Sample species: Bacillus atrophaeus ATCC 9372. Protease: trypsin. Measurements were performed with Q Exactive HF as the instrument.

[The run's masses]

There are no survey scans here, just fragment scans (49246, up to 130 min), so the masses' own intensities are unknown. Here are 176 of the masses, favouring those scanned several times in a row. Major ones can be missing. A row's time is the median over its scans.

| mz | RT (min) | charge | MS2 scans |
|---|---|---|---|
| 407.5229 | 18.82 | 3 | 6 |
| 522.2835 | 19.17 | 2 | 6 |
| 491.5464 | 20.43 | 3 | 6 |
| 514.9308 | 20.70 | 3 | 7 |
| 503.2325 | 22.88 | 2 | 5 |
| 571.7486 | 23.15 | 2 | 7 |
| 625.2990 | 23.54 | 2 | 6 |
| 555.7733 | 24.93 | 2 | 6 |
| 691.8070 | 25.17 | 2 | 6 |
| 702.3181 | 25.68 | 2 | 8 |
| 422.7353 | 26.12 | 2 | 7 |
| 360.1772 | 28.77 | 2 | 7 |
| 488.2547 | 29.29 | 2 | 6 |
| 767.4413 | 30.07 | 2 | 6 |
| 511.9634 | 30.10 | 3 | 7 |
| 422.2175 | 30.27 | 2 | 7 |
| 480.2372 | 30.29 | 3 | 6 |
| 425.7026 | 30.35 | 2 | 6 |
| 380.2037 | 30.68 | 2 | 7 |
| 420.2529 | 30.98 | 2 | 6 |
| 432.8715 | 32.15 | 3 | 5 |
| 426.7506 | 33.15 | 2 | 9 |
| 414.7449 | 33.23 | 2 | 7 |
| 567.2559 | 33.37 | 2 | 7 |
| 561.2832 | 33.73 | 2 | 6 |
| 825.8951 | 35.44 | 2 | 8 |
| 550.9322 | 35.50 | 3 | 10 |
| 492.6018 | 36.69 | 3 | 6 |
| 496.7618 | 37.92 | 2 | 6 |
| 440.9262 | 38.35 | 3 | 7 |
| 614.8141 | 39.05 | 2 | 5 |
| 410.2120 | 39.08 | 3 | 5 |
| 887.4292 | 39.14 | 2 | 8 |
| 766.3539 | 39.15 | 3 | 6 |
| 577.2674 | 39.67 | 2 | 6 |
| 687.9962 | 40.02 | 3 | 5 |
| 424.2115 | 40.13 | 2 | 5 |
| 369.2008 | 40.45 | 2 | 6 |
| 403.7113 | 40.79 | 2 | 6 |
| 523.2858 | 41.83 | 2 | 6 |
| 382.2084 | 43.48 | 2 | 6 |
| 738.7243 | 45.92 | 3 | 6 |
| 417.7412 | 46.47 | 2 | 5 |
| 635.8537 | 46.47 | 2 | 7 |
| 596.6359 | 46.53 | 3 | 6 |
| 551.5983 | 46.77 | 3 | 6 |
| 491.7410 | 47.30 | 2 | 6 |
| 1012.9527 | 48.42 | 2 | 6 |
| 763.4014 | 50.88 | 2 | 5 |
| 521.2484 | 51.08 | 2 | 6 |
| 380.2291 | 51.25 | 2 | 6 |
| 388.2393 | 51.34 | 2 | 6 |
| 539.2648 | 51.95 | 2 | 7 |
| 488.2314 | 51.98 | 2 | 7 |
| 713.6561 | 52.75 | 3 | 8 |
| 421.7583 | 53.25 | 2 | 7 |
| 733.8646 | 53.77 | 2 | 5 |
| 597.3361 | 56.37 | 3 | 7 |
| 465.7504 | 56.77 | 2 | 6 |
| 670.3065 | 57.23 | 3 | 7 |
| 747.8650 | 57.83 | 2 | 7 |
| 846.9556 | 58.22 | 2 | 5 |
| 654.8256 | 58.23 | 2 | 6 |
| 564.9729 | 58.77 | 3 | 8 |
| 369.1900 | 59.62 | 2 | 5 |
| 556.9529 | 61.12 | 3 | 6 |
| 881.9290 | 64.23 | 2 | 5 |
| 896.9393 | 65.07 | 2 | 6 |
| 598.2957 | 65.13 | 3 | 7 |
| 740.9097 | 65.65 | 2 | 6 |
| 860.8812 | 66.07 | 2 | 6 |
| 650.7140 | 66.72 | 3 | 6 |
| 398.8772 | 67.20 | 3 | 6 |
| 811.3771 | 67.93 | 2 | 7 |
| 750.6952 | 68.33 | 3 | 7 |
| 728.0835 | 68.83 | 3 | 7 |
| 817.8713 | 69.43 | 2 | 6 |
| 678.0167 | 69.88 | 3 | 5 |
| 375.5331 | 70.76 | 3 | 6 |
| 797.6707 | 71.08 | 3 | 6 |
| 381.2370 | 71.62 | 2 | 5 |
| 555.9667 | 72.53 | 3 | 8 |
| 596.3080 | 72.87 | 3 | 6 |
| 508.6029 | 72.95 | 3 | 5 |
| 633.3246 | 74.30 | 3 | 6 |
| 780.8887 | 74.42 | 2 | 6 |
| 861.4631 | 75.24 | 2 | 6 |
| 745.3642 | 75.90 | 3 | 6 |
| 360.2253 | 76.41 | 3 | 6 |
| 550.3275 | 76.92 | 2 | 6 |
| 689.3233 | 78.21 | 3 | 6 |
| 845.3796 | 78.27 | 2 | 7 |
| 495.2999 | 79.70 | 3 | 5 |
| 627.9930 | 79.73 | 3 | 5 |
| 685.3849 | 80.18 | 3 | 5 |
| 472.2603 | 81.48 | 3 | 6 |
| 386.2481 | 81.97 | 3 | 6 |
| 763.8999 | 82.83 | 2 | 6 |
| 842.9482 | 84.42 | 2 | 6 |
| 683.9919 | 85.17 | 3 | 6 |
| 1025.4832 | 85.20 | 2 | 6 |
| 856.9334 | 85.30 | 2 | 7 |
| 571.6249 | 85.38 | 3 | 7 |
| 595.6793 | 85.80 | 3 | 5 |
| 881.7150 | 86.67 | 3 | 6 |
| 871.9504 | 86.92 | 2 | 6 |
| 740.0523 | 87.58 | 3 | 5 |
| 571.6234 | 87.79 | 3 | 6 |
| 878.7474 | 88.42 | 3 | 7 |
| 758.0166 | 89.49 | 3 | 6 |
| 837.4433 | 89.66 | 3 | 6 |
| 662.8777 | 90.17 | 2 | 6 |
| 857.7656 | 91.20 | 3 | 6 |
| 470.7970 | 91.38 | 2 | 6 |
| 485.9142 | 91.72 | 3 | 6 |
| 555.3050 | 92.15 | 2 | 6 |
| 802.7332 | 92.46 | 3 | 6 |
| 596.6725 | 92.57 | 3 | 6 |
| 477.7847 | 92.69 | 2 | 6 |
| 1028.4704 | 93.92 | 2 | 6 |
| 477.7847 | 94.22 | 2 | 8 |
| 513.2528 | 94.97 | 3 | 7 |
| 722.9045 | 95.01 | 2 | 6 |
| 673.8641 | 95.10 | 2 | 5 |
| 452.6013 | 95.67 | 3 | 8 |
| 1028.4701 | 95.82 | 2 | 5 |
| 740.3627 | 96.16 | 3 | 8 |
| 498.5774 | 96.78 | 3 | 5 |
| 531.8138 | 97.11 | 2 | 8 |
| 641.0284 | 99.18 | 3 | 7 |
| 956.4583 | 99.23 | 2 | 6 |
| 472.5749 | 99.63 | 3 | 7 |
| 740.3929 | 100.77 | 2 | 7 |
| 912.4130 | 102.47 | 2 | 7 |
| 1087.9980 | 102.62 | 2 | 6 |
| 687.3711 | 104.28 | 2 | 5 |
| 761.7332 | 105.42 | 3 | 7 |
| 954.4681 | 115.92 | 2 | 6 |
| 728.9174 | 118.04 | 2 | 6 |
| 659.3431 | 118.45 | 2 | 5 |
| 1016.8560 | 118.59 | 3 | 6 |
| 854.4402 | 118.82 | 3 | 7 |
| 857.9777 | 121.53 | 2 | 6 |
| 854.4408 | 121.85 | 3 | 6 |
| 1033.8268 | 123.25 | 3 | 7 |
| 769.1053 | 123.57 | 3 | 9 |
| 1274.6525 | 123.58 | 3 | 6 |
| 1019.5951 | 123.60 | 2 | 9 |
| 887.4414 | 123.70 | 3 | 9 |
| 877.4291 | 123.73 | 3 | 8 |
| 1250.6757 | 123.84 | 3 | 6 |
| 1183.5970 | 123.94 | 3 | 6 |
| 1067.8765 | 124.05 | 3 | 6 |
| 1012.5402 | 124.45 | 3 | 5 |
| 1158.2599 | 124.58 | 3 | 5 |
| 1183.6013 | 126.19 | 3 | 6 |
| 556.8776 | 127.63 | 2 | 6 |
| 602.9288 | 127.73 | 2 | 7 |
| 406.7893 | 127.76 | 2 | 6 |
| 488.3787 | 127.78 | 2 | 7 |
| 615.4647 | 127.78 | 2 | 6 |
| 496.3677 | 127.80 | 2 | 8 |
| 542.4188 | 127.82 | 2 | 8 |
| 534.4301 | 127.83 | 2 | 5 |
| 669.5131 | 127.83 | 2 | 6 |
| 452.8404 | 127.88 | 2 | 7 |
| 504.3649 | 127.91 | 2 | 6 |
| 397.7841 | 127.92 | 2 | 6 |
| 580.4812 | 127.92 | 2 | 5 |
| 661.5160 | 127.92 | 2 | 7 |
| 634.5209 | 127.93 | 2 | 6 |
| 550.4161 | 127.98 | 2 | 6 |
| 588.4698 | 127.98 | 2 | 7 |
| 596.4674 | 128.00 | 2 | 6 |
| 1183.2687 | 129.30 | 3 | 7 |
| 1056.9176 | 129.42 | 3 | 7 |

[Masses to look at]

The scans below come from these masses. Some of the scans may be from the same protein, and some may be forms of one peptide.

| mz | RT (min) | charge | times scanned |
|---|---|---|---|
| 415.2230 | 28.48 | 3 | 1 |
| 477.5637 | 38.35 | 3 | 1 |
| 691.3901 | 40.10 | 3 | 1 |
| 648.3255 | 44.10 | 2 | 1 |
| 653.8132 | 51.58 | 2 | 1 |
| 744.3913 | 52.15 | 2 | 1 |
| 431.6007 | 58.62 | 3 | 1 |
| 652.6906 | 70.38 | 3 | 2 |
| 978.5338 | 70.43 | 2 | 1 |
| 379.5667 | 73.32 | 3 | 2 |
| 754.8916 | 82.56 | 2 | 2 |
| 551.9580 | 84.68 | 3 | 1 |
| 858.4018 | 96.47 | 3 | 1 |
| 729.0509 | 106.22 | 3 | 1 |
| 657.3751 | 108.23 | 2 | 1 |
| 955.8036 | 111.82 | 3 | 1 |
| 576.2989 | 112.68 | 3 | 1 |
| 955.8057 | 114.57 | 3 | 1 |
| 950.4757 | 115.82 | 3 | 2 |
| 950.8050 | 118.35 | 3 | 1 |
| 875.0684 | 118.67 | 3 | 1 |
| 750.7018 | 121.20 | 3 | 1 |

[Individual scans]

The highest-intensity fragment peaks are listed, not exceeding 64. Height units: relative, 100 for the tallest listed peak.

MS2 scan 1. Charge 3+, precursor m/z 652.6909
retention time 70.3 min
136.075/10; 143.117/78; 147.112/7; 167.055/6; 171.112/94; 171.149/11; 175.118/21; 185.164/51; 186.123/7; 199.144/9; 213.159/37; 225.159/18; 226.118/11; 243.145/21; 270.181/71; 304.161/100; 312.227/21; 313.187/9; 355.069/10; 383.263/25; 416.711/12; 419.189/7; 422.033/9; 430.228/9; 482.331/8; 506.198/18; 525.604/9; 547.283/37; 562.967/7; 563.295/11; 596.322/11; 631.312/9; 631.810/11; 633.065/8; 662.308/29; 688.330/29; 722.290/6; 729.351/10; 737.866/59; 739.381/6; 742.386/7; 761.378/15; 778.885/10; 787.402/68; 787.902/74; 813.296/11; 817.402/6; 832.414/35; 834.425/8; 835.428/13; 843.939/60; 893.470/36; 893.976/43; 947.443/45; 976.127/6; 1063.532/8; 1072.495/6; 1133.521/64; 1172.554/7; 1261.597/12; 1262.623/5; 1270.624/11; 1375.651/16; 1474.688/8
Candidates:
- AVVIVVNKWDAVDKDER (99%)
Protein: GTPase Der (engA, A0ABN3ZB85)
Assignments: {"175.118": "y(1)", "304.161": "y(2)", "419.189": "y(3)", "547.283": "y(4)", "662.308": "y(5)", "761.378": "y(6)", "832.414": "y(7)", "416.711": "y(7)^2+", "947.443": "y(8)", "1133.521": "y(9)", "1261.597": "y(10)", "631.312": "y(10)^2+", "1375.651": "y(11)", "688.330": "y(11)^2+", "737.866": "y(12)^2+", "787.402": "y(13)^2+", "843.939": "y(14)^2+", "562.967": "y(14)^3+", "893.470": "y(15)^2+", "171.112": "b(2)", "270.181": "b(3)", "383.263": "b(4)", "482.331": "b(5)", "729.351": "y(12)-17^2+", "778.885": "y(13)-17^2+", "835.428": "y(14)-17^2+", "143.117": "a(2)", "171.149": "internal VV-28", "185.164": "internal VI-28", "199.144": "internal VV", "213.159": "internal VI", "243.145": "internal NK", "312.227": "internal VVI", "313.187": "internal VVN", "631.810": "y(10)^2+ 13C", "787.902": "y(13)^2+ 13C", "893.976": "y(15)^2+ 13C"}

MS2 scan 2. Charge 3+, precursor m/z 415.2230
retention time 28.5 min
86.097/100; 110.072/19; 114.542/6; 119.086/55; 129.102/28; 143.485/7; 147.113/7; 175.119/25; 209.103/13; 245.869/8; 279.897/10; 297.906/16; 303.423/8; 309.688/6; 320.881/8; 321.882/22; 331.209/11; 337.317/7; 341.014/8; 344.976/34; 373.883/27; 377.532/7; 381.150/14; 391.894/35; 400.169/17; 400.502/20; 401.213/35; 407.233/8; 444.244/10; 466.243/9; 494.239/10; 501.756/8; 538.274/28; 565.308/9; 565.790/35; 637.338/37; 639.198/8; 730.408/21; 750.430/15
Candidates:
- IGADHIVHPER (99%)
Protein: Potassium uptake protein (BATR1942_05020, A0ABM5LVR9)
Assignments: {"175.119": "y(1)", "401.213": "y(3)", "538.274": "y(4)", "637.338": "y(5)", "750.430": "y(6)", "444.244": "y(7)^2+", "501.756": "y(8)^2+", "565.790": "y(10)^2+", "494.239": "b(5)", "466.243": "a(5)", "381.150": "internal GADH", "86.097": "L/I immonium", "110.072": "H immonium"}

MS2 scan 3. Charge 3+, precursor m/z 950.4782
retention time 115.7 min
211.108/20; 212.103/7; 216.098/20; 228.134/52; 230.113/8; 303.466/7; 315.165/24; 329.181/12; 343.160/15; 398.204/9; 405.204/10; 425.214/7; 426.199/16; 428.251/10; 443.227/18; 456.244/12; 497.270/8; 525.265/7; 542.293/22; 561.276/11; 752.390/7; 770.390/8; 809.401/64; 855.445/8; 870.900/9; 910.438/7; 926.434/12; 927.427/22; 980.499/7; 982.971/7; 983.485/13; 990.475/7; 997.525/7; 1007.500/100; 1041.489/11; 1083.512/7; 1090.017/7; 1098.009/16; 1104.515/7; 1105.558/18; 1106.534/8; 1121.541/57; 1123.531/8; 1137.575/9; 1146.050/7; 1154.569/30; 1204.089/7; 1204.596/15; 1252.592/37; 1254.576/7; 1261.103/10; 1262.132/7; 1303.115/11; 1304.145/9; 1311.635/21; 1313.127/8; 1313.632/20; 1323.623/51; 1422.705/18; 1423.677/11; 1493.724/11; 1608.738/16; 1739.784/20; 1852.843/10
Candidates:
- VQTNVLNDIIMDAVAMNPTPTHNGQR (90%)
Protein: GTPase Der (engA, A0ABN3ZB85)
Assignments: {"809.401": "y(7)", "405.204": "y(7)^2+", "910.438": "y(8)", "1007.500": "y(9)", "1121.541": "y(10)", "561.276": "y(10)^2+", "1252.592": "y(11)", "1323.623": "y(12)", "1422.705": "y(13)", "1493.724": "y(14)", "1608.738": "y(15)", "1739.784": "y(16)", "1852.843": "y(17)", "983.485": "y(18)^2+", "1098.009": "y(20)^2+", "1154.569": "y(21)^2+", "1204.089": "y(22)^2+", "1261.103": "y(23)^2+", "1311.635": "y(24)^2+", "228.134": "b(2)", "329.181": "b(3)", "443.227": "b(4)", "542.293": "b(5)", "997.525": "b(9)", "990.475": "y(9)-17", "1104.515": "y(10)-17", "1146.050": "y(21)-17^2+", "1303.115": "y(24)-17^2+", "211.108": "b(2)-17", "425.214": "b(4)-18", "426.199": "b(4)-17", "525.265": "b(5)-17", "752.390": "b(7)-17", "980.499": "b(9)-17", "212.103": "internal NP", "216.098": "internal TN", "230.113": "internal QT", "315.165": "internal TNV", "343.160": "internal LND", "428.251": "internal TNVL", "456.244": "internal LNDI", "1204.596": "y(22)^2+ 13C"}

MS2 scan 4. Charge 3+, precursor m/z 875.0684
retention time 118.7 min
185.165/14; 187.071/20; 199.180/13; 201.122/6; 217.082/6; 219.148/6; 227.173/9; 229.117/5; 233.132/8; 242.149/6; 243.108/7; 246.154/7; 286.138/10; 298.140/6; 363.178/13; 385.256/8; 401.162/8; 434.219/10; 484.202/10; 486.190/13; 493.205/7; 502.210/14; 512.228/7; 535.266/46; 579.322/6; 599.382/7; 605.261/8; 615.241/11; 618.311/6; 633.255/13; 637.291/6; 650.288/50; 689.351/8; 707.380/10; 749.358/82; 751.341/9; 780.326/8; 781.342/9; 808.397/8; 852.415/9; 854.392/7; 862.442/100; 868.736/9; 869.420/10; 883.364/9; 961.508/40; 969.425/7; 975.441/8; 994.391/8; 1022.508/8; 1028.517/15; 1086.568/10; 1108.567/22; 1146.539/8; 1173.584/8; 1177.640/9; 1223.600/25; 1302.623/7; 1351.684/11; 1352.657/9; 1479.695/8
Candidates:
- DAVDTMFSYNQQDFVIVDTAGMR (99%)
Protein: GTPase Der (engA, A0ABN3ZB85)
Assignments: {"363.178": "y(3)", "434.219": "y(4)", "535.266": "y(5)", "650.288": "y(6)", "749.358": "y(7)", "862.442": "y(8)", "961.508": "y(9)", "1108.567": "y(10)", "1223.600": "y(11)", "1351.684": "y(12)", "1479.695": "y(13)", "187.071": "b(2)", "286.138": "b(3)", "401.162": "b(4)", "502.210": "b(5)", "633.255": "b(6)", "780.326": "b(7)", "484.202": "b(5)-18", "615.241": "b(6)-18", "605.261": "a(6)", "217.082": "internal DT", "243.108": "internal NQ", "486.190": "internal NQQD", "493.205": "internal SYNQ"}

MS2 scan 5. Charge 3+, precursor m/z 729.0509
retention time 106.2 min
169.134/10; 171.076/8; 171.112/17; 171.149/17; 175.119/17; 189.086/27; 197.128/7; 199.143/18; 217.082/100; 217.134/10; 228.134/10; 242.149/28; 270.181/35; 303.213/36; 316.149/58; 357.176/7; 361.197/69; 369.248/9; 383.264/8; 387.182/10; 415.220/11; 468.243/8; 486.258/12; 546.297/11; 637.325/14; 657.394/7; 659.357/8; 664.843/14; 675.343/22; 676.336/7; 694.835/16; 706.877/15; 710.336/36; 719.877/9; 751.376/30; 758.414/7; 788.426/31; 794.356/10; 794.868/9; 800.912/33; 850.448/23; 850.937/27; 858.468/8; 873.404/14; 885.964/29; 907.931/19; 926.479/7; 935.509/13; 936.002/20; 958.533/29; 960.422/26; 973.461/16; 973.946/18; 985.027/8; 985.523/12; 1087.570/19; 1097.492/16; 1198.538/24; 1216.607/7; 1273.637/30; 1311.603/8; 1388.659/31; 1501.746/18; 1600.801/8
Candidates:
- SEVVAVVLDGEEGIIEQDKR (99%)
Protein: GTPase Der (engA, A0ABN3ZB85)
Assignments: {"175.119": "y(1)", "303.213": "y(2)", "546.297": "y(4)", "675.343": "y(5)", "788.426": "y(6)", "958.533": "y(8)", "1087.570": "y(9)", "1216.607": "y(10)", "1273.637": "y(11)", "637.325": "y(11)^2+", "1388.659": "y(12)", "694.835": "y(12)^2+", "1501.746": "y(13)", "751.376": "y(13)^2+", "1600.801": "y(14)", "800.912": "y(14)^2+", "850.448": "y(15)^2+", "885.964": "y(16)^2+", "935.509": "y(17)^2+", "985.027": "y(18)^2+", "217.082": "b(2)", "316.149": "b(3)", "415.220": "b(4)", "486.258": "b(5)", "926.479": "y(17)-18^2+", "468.243": "b(5)-18", "189.086": "a(2)", "171.112": "internal VA", "171.149": "internal VV-28", "199.143": "internal VV", "270.181": "internal VVA", "369.248": "internal VVAV", "383.264": "internal AVVL", "936.002": "y(17)^2+ 13C", "985.523": "y(18)^2+ 13C"}
Probably co-isolated: GALMNLEFITHSYPHDWR, 3+, precursor 729.69. Ions: b(3) 242.149, y(2) 361.197, y(5) 710.336, y(6) 873.404, y(8) 1097.492, y(9) 1198.538

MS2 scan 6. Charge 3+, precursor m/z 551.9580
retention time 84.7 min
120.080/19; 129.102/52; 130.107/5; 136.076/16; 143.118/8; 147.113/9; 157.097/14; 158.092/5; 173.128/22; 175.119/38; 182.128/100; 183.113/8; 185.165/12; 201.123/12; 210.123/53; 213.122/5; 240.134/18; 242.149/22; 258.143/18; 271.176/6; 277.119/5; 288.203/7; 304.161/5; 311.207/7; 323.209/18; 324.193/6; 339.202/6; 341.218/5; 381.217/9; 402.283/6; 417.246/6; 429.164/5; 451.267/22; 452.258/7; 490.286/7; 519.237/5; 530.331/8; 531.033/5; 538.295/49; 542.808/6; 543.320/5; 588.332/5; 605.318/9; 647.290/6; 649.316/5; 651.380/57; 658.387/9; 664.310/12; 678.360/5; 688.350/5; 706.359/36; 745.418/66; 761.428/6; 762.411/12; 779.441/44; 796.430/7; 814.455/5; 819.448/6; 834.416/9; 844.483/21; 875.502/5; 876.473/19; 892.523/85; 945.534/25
Candidates: no confident match
Seems to contain ions of: GVTVSQLLER, 2+, precursor 551.32. Ions: b(2) 157.097, y(1) 175.119, b(3) 258.143, y(2) 304.161, y(3) 417.246, y(4) 530.331, y(5) 658.387, y(6) 745.418, y(7) 844.483, y(8) 945.534

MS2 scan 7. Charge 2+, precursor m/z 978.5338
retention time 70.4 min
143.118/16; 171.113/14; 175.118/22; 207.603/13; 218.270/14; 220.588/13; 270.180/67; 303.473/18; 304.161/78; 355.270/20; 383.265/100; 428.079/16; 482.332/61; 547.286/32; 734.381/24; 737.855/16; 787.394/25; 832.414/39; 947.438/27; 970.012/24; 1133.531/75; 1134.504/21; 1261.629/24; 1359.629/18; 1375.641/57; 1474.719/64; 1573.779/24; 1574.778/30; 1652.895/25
Same neutral mass as scan 1, at another charge and at about the same time. The peaks in common include scan 1's y(2), y(4), y(7), y(8), y(9), y(11), y(12)^2+ and y(13)^2+.
Candidates:
- AVVIVVNKWDAVDKDER (99%)
Protein: GTPase Der (engA, A0ABN3ZB85)
Assignments: {"175.118": "y(1)", "304.161": "y(2)", "547.286": "y(4)", "832.414": "y(7)", "947.438": "y(8)", "1133.531": "y(9)", "1261.629": "y(10)", "1375.641": "y(11)", "1474.719": "y(12)", "737.855": "y(12)^2+", "1573.779": "y(13)", "787.394": "y(13)^2+", "171.113": "b(2)", "270.180": "b(3)", "383.265": "b(4)", "482.332": "b(5)", "1652.895": "b(15)", "143.118": "a(2)", "355.270": "a(4)", "970.012": "prec-17^2+", "1574.778": "y(13) 13C"}

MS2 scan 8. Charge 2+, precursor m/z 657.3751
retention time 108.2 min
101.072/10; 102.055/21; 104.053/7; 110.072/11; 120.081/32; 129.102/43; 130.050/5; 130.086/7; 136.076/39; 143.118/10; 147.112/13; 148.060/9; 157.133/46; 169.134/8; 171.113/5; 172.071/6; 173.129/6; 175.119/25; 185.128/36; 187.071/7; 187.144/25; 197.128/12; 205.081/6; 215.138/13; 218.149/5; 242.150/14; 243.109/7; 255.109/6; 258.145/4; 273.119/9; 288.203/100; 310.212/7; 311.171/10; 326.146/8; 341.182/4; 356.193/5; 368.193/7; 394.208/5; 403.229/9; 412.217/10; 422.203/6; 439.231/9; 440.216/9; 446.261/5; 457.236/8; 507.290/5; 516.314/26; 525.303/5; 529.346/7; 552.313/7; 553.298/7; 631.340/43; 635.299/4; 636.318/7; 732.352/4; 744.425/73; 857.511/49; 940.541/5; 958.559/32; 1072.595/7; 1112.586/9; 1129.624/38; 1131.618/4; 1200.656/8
Candidates:
- LAGNTLLDLDIR (99%)
Protein: Potassium uptake protein (BATR1942_05020, A0ABM5LVR9)
Assignments: {"175.119": "y(1)", "288.203": "y(2)", "403.229": "y(3)", "516.314": "y(4)", "631.340": "y(5)", "744.425": "y(6)", "857.511": "y(7)", "958.559": "y(8)", "1072.595": "y(9)", "1129.624": "y(10)", "1200.656": "y(11)", "185.128": "b(2)", "242.150": "b(3)", "356.193": "b(4)", "457.236": "b(5)", "940.541": "y(8)-18", "1112.586": "y(10)-17", "439.231": "b(5)-18", "440.216": "b(5)-17", "552.313": "b(6)-18", "553.298": "b(6)-17", "157.133": "a(2)", "172.071": "internal GN", "187.144": "internal TL-28", "197.128": "internal TL-18", "215.138": "internal TL", "243.109": "internal AGN", "255.109": "internal GNT-18", "273.119": "internal GNT"}

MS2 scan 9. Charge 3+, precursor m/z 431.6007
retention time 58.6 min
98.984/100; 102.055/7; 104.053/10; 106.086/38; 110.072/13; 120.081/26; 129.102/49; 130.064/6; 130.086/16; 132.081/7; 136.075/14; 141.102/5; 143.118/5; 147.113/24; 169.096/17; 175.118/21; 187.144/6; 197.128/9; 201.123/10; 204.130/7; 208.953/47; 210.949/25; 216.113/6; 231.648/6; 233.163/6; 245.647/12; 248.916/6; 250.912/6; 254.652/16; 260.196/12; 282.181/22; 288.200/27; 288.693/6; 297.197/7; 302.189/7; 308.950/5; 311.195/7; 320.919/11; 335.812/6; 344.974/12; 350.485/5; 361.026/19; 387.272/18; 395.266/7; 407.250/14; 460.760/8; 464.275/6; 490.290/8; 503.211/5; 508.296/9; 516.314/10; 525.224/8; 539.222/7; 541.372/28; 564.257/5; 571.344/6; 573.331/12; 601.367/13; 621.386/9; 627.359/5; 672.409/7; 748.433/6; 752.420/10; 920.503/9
Candidates:
- RIHTLMPAIIK (99%)
Protein: GTPase Der (engA, A0ABN3ZB85)
Assignments: {"147.113": "y(1)", "260.196": "y(2)", "187.144": "y(3)^2+", "541.372": "y(5)", "672.409": "y(6)", "407.250": "b(3)", "204.130": "b(3)^2+", "508.296": "b(4)", "254.652": "b(4)^2+", "621.386": "b(5)", "311.195": "b(5)^2+", "752.420": "b(6)", "920.503": "b(8)", "460.760": "b(8)^2+", "129.102": "y(1)-18", "130.086": "y(1)-17", "490.290": "b(4)-18", "245.647": "b(4)-18^2+", "302.189": "b(5)-18^2+", "282.181": "internal PAI", "395.266": "internal PAII", "104.053": "M immonium", "110.072": "H immonium"}

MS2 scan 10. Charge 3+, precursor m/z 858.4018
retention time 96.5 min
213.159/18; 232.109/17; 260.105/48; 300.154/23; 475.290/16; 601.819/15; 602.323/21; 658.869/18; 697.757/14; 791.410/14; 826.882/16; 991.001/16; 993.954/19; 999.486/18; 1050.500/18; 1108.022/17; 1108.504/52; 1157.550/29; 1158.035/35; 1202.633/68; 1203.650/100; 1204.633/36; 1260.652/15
Candidates:
- VC[+57.0215]VDIC[+57.0215]SQVDHGTLIETQDLDR (90%)
Protein: Hydrolase (BATR1942_12915, A0ABM5LZZ2)
Assignments: {"602.323": "y(10)^2+", "1260.652": "y(11)", "993.954": "y(17)^2+", "1050.500": "y(18)^2+", "1108.022": "y(19)^2+", "1157.550": "y(20)^2+", "260.105": "b(2)", "232.109": "a(2)"}

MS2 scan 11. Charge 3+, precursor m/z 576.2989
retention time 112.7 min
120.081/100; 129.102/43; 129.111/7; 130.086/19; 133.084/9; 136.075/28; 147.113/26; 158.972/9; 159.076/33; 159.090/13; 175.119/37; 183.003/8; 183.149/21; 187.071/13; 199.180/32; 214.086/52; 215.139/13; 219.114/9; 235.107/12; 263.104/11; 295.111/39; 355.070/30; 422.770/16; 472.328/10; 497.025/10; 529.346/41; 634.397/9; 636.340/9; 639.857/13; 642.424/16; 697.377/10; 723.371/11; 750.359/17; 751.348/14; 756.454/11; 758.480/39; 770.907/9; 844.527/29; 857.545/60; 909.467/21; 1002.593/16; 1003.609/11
Candidates:
- DAFDFEGTPIKIFAR (99%)
Protein: GTPase Der (engA, A0ABN3ZB85)
Assignments: {"175.119": "y(1)", "634.397": "y(5)", "844.527": "y(7)", "422.770": "y(7)^2+", "1002.593": "y(9)", "639.857": "y(11)^2+", "697.377": "y(12)^2+", "770.907": "y(13)^2+", "187.071": "b(2)", "159.076": "a(2)", "120.081": "F immonium", "129.111": "R immonium"}

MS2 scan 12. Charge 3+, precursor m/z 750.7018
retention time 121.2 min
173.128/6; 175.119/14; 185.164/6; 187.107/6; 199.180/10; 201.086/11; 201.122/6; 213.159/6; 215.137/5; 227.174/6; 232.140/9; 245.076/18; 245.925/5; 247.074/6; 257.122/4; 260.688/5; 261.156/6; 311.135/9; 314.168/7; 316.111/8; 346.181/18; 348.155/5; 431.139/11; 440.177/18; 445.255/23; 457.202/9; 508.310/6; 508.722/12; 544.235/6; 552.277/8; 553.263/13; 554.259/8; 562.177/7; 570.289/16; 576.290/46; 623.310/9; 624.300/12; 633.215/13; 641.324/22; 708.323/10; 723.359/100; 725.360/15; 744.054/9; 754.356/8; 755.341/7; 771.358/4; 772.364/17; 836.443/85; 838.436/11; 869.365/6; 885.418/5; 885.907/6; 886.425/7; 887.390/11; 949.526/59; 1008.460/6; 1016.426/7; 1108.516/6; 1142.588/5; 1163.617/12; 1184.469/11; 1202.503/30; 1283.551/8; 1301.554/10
Candidates:
- QQAEIAMDEADVIIFMVNGR (99%)
Protein: GTPase Der (engA, A0ABN3ZB85)
Assignments: {"175.119": "y(1)", "232.140": "y(2)", "346.181": "y(3)", "445.255": "y(4)", "576.290": "y(5)", "723.359": "y(6)", "836.443": "y(7)", "949.526": "y(8)", "1163.617": "y(10)", "257.122": "b(2)", "457.202": "b(4)", "570.289": "b(5)", "641.324": "b(6)", "772.364": "b(7)", "887.390": "b(8)", "1016.426": "b(9)", "1202.503": "b(11)", "1301.554": "b(12)", "311.135": "b(3)-17", "440.177": "b(4)-17", "552.277": "b(5)-18", "553.263": "b(5)-17", "623.310": "b(6)-18", "624.300": "b(6)-17", "754.356": "b(7)-18", "755.341": "b(7)-17", "1283.551": "b(12)-18", "185.164": "internal VI-28", "199.180": "internal II-28", "201.086": "internal AE", "213.159": "internal VI", "227.174": "internal II", "245.076": "internal DE", "247.074": "internal MD", "314.168": "internal AEI", "316.111": "internal DEA", "431.139": "internal DEAD"}

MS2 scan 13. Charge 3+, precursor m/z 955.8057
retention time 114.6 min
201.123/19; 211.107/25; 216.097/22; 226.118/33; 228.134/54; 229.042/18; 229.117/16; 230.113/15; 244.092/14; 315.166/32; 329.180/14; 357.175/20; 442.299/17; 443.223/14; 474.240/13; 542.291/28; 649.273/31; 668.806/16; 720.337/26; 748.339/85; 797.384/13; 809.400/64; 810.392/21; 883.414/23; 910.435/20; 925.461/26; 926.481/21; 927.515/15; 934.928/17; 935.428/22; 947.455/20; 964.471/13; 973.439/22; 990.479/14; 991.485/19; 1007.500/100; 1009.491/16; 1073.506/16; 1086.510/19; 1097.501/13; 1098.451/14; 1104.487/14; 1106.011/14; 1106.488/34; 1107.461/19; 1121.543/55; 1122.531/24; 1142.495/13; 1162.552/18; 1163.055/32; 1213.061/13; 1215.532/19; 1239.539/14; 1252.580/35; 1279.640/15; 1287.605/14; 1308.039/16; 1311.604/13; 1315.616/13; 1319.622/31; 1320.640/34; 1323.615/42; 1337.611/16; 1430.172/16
Compared with scan 3, the neutral mass is about 15.98 Da heavier. Shared peaks include that scan's b(4), b(5), y(7), y(8), y(9), y(10), y(11) and y(12). Shifted by that mass, divided by the ion's charge: scan 3's y(18)^2+ to 991.485, y(20)^2+ to 1106.011, y(21)^2+ to 1162.552, y(24)^2+ to 1319.622.
Candidates:
- VQTNVLNDIIM[+15.9949]DAVAMNPTPTHNGQR (99%)
Protein: GTPase Der (engA, A0ABN3ZB85)
Assignments: {"474.240": "y(4)", "809.400": "y(7)", "910.435": "y(8)", "1007.500": "y(9)", "1121.543": "y(10)", "1252.580": "y(11)", "1323.615": "y(12)", "934.928": "y(17)^2+", "991.485": "y(18)^2+", "1106.011": "y(20)^2+", "1162.552": "y(21)^2+", "1319.622": "y(24)^2+", "228.134": "b(2)", "329.180": "b(3)", "443.223": "b(4)", "542.291": "b(5)", "990.479": "y(9)-17", "1097.501": "y(20)-17^2+", "211.107": "b(2)-17", "1337.611": "b(25)-17^2+", "315.166": "internal TNV", "357.175": "internal DAVA", "935.428": "y(17)^2+ 13C", "1163.055": "y(21)^2+ 13C"}

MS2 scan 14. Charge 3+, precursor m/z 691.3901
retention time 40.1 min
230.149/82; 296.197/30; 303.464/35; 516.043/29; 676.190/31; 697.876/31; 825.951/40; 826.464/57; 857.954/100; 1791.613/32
Candidates:
- TKKPVVLAVNKLDNTEM[+15.9949]R (60%)
Protein: GTPase Der (engA, A0ABN3ZB85), if the peptide is right
Assignments: {"857.954": "y(15)^2+", "230.149": "b(2)", "296.197": "internal PVV"}

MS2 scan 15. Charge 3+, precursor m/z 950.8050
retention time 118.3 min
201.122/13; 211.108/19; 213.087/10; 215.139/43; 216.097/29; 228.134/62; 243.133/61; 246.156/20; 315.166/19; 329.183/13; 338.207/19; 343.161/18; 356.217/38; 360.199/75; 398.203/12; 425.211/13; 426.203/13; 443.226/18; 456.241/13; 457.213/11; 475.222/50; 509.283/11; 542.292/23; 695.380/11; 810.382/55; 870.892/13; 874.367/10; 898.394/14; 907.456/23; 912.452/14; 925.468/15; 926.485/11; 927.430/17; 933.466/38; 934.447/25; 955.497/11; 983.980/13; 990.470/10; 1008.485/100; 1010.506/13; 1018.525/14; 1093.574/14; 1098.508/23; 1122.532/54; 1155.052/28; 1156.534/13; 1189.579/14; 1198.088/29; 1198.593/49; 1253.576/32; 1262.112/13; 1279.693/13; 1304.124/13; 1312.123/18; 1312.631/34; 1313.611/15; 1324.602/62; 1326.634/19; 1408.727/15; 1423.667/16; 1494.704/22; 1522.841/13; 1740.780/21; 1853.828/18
Relative to scan 3, this peptide measures about 0.98 Da heavier. Recurring here: scan 3's b(2), b(3), b(4) and b(5). Shifted by that mass: that scan's y(7) to 810.382, y(9) to 1008.485, y(10) to 1122.532, y(11) to 1253.576, y(12) to 1324.602.
Candidates:
- VQTNVLNDIIMDAVAMNPTPTHN[+0.9840]GQR (98%)
Protein: GTPase Der (engA, A0ABN3ZB85)
Assignments: {"360.199": "y(3)", "475.222": "y(4)", "810.382": "y(7)", "1008.485": "y(9)", "1122.532": "y(10)", "1253.576": "y(11)", "1324.602": "y(12)", "1423.667": "y(13)", "1494.704": "y(14)", "1740.780": "y(16)", "870.892": "y(16)^2+", "1853.828": "y(17)", "927.430": "y(17)^2+", "983.980": "y(18)^2+", "1098.508": "y(20)^2+", "1155.052": "y(21)^2+", "1312.123": "y(24)^2+", "228.134": "b(2)", "329.183": "b(3)", "443.226": "b(4)", "542.292": "b(5)", "457.213": "y(4)-18", "990.470": "y(9)-18", "211.108": "b(2)-17", "425.211": "b(4)-18", "426.203": "b(4)-17", "1093.574": "b(10)-17", "216.097": "internal TN", "315.166": "internal TNV", "343.161": "internal LND", "456.241": "internal LNDI", "1312.631": "y(24)^2+ 13C"}

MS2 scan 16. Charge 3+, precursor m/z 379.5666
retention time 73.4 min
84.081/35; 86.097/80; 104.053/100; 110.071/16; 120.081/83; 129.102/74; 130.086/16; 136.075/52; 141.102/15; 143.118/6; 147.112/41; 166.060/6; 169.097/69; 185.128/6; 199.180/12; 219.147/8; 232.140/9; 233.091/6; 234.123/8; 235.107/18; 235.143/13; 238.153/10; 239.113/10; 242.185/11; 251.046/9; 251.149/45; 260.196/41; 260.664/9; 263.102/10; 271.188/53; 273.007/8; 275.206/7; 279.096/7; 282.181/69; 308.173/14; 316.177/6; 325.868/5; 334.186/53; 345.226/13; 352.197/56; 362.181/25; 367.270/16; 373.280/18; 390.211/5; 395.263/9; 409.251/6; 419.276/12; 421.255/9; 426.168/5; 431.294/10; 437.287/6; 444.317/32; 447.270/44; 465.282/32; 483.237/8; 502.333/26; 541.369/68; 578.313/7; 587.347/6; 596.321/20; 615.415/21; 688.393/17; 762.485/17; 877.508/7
Against scan 9, this peptide measures about 156.10 Da lighter. Shared peaks include scan 9's y(1), y(2) and y(5). Moved by the same mass: scan 9's b(3) to 251.149 (b(2) here), b(4) to 352.197 (b(3) here), b(5) to 465.282 (b(4) here), b(6) to 596.321 (b(5) here).
Candidates:
- IHTLMPAIIK (99%)
Protein: GTPase Der (engA, A0ABN3ZB85)
Assignments: {"147.112": "y(1)", "260.196": "y(2)", "373.280": "y(3)", "444.317": "y(4)", "541.369": "y(5)", "271.188": "y(5)^2+", "251.149": "b(2)", "352.197": "b(3)", "465.282": "b(4)", "596.321": "b(5)", "129.102": "y(1)-18", "130.086": "y(1)-17", "242.185": "y(2)-18", "334.186": "b(3)-18", "447.270": "b(4)-18", "578.313": "b(5)-18", "437.287": "a(4)", "141.102": "internal PA-28", "169.097": "internal PA", "185.128": "internal AI", "239.113": "internal HT", "282.181": "internal PAI", "395.263": "internal PAII", "483.237": "internal HTLM", "84.081": "K-17 immonium", "86.097": "L/I immonium", "104.053": "M immonium", "110.071": "H immonium"}
Probably co-isolated: VYDFLAGVKK, 3+, precursor 380.55. Ions: y(2) 275.206, y(4) 431.294, y(5) 502.333, y(6) 615.415, y(7) 762.485, y(8) 877.508

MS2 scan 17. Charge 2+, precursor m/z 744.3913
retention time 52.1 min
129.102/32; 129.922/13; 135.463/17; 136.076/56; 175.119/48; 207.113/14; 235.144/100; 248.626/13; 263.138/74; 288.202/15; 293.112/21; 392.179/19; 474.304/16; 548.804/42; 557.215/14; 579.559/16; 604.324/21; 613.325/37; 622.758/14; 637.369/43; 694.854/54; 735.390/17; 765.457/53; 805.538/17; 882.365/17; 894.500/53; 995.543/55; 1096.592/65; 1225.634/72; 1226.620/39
Candidates:
- VYETTEKYSVLR (99%)
Protein: GTPase Der (engA, A0ABN3ZB85)
Assignments: {"175.119": "y(1)", "288.202": "y(2)", "474.304": "y(4)", "637.369": "y(5)", "765.457": "y(6)", "894.500": "y(7)", "995.543": "y(8)", "1096.592": "y(9)", "548.804": "y(9)^2+", "1225.634": "y(10)", "613.325": "y(10)^2+", "694.854": "y(11)^2+", "263.138": "b(2)", "392.179": "b(3)", "604.324": "y(10)-18^2+", "235.144": "a(2)", "735.390": "prec-18^2+", "293.112": "internal YE", "136.076": "Y immonium"}

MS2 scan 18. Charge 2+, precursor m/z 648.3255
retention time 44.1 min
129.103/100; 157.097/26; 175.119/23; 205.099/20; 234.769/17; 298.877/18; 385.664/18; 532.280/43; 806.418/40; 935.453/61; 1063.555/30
Candidates:
- TMKEFEQNIR (90%)
Protein: GTPase Der (engA, A0ABN3ZB85)
Assignments: {"175.119": "y(1)", "806.418": "y(6)", "935.453": "y(7)", "1063.555": "y(8)", "532.280": "y(8)^2+", "205.099": "a(2)"}

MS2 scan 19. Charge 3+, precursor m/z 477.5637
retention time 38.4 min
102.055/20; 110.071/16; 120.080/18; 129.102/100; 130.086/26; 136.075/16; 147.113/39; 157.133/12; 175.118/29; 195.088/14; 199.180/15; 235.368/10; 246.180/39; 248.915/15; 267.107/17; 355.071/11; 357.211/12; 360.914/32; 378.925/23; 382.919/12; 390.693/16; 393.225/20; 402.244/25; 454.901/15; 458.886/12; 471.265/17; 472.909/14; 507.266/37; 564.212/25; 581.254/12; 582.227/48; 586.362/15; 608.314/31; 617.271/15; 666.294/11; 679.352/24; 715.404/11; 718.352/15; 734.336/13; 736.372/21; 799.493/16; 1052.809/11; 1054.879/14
Candidates:
- EHGSGNLGATNAFR (99%)
Protein: Glycerol-3-phosphate acyltransferase (plsY, A0ABM5LWU6)
Assignments: {"175.118": "y(1)", "393.225": "y(3)", "507.266": "y(4)", "608.314": "y(5)", "679.352": "y(6)", "736.372": "y(7)", "267.107": "b(2)", "582.227": "b(6)", "564.212": "b(6)-18", "102.055": "a(1)", "110.071": "H immonium", "120.080": "F immonium"}

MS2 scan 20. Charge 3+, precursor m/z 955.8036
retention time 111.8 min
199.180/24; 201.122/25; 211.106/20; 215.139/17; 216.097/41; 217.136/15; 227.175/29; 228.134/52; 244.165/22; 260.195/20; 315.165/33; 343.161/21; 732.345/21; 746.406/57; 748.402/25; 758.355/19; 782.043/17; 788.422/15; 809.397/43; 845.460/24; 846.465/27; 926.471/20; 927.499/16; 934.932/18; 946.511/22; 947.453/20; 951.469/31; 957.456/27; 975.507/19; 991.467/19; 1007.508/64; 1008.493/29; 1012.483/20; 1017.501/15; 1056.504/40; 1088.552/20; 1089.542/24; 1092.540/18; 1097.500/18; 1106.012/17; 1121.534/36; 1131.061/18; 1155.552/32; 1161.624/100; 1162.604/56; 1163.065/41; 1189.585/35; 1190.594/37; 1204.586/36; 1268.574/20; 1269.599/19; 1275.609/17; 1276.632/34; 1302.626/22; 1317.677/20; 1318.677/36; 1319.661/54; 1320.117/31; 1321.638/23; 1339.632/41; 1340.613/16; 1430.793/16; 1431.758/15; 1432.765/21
Same precursor as scan 13, but 3 min earlier. A modification may sit on another residue here, which would move the fragments between the two sites. Recurring here: scan 13's b(2), y(7), y(9), y(10), y(17)^2+, y(18)^2+ and y(20)^2+.
Candidates:
- VQTNVLNDIIMDAVAM[+15.9949]NPTPTHNGQR (90%)
Protein: GTPase Der (engA, A0ABN3ZB85)
Assignments: {"809.397": "y(7)", "1007.508": "y(9)", "1121.534": "y(10)", "1268.574": "y(11)", "1339.632": "y(12)", "934.932": "y(17)^2+", "991.467": "y(18)^2+", "1106.012": "y(20)^2+", "1319.661": "y(24)^2+", "228.134": "b(2)", "1275.609": "y(12)-64", "1097.500": "y(20)-17^2+", "211.106": "b(2)-17", "315.165": "internal TNV", "343.161": "internal LND"}

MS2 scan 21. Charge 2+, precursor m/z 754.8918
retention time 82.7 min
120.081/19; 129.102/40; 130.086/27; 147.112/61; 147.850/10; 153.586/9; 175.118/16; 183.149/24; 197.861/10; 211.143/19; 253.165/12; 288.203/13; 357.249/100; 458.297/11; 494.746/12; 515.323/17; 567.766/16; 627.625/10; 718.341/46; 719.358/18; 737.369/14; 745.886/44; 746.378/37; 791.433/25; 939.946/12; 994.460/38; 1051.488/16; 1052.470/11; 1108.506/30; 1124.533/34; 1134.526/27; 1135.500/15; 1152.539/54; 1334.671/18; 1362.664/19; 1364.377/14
Candidates:
- IRDAFDFEGTPIK (90%)
Protein: GTPase Der (engA, A0ABN3ZB85)
Assignments: {"147.112": "y(1)", "357.249": "y(3)", "458.297": "y(4)", "515.323": "y(5)", "791.433": "y(7)", "718.341": "b(6)", "994.460": "b(8)", "1051.488": "b(9)", "1152.539": "b(10)", "1362.664": "b(12)", "129.102": "y(1)-18", "130.086": "y(1)-17", "253.165": "b(2)-17", "1134.526": "b(10)-18", "1135.500": "b(10)-17", "567.766": "b(10)-18^2+", "1124.533": "a(10)", "1334.671": "a(12)", "745.886": "prec-18^2+", "746.378": "prec-17^2+", "183.149": "internal PI-28", "211.143": "internal PI", "120.081": "F immonium"}

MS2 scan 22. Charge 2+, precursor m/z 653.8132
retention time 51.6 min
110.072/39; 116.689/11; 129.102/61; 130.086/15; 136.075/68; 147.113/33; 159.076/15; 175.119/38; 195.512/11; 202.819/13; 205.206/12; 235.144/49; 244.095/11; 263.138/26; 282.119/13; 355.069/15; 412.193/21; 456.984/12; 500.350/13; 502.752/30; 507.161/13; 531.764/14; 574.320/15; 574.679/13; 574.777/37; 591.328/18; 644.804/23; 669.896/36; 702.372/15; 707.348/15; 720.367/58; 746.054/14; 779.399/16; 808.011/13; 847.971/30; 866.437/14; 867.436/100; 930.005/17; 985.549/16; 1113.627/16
Candidates:
- SASGHFETALMR (99%)
Protein: Hydrolase (BATR1942_12915, A0ABM5LZZ2)
Assignments: {"175.119": "y(1)", "591.328": "y(5)", "720.367": "y(6)", "867.436": "y(7)", "502.752": "y(8)^2+", "574.777": "y(10)^2+", "159.076": "b(2)", "644.804": "prec-18^2+", "282.119": "internal SGH", "110.072": "H immonium"}

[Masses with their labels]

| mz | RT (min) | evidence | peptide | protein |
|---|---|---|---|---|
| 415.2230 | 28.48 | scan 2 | IGADHIVHPER | Potassium uptake protein (A0ABM5LVR9) |
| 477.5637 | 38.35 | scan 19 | EHGSGNLGATNAFR | plsY |
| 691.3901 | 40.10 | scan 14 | TKKPVVLAVNKLDNTEM[+15.9949]R (uncertain) | engA, if the peptide is right |
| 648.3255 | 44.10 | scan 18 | TMKEFEQNIR | engA |
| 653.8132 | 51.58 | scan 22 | SASGHFETALMR | Hydrolase (A0ABM5LZZ2) |
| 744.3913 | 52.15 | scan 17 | VYETTEKYSVLR | engA |
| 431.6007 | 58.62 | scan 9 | RIHTLMPAIIK | engA |
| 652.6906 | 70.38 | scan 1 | AVVIVVNKWDAVDKDER | engA |
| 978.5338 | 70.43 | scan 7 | AVVIVVNKWDAVDKDER | engA |
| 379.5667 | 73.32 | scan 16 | IHTLMPAIIK | engA |
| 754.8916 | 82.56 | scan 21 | IRDAFDFEGTPIK | engA |
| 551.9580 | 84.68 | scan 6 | unlabelled | - |
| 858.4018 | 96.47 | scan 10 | VC[+57.0215]VDIC[+57.0215]SQVDHGTLIETQDLDR | Hydrolase (A0ABM5LZZ2) |
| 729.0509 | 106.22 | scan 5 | SEVVAVVLDGEEGIIEQDKR | engA |
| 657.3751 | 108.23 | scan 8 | LAGNTLLDLDIR | Potassium uptake protein (A0ABM5LVR9) |
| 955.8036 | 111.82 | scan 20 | VQTNVLNDIIMDAVAM[+15.9949]NPTPTHNGQR | engA |
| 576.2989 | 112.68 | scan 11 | DAFDFEGTPIKIFAR | engA |
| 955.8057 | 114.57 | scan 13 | VQTNVLNDIIM[+15.9949]DAVAMNPTPTHNGQR | engA |
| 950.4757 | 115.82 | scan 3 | VQTNVLNDIIMDAVAMNPTPTHNGQR | engA |
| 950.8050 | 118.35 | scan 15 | VQTNVLNDIIMDAVAMNPTPTHN[+0.9840]GQR | engA |
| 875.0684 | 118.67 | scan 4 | DAVDTMFSYNQQDFVIVDTAGMR | engA |
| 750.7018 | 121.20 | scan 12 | QQAEIAMDEADVIIFMVNGR | engA |

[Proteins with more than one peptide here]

- Scans 1, 3, 4, 5, 7, 9, 11, 12, 13, 15, 16, 17, 18, 20 and 21: 11 peptides of GTPase Der (engA, A0ABN3ZB85). These scans cover residues 74-93, 212-234, 239-250, 258-277, 288-314, 335-345, 354-379 and 417-433 of its 436 residues. Scan 14 may belong here too.
- Scans 2 and 8: 2 peptides of Potassium uptake protein (BATR1942_05020, A0ABM5LVR9). These scans cover residues 112-122 and 158-169 of its 221 residues.
- Scans 10 and 22: 2 peptides of Hydrolase (BATR1942_12915, A0ABM5LZZ2). These scans cover residues 187-208 and 277-288 of its 299 residues.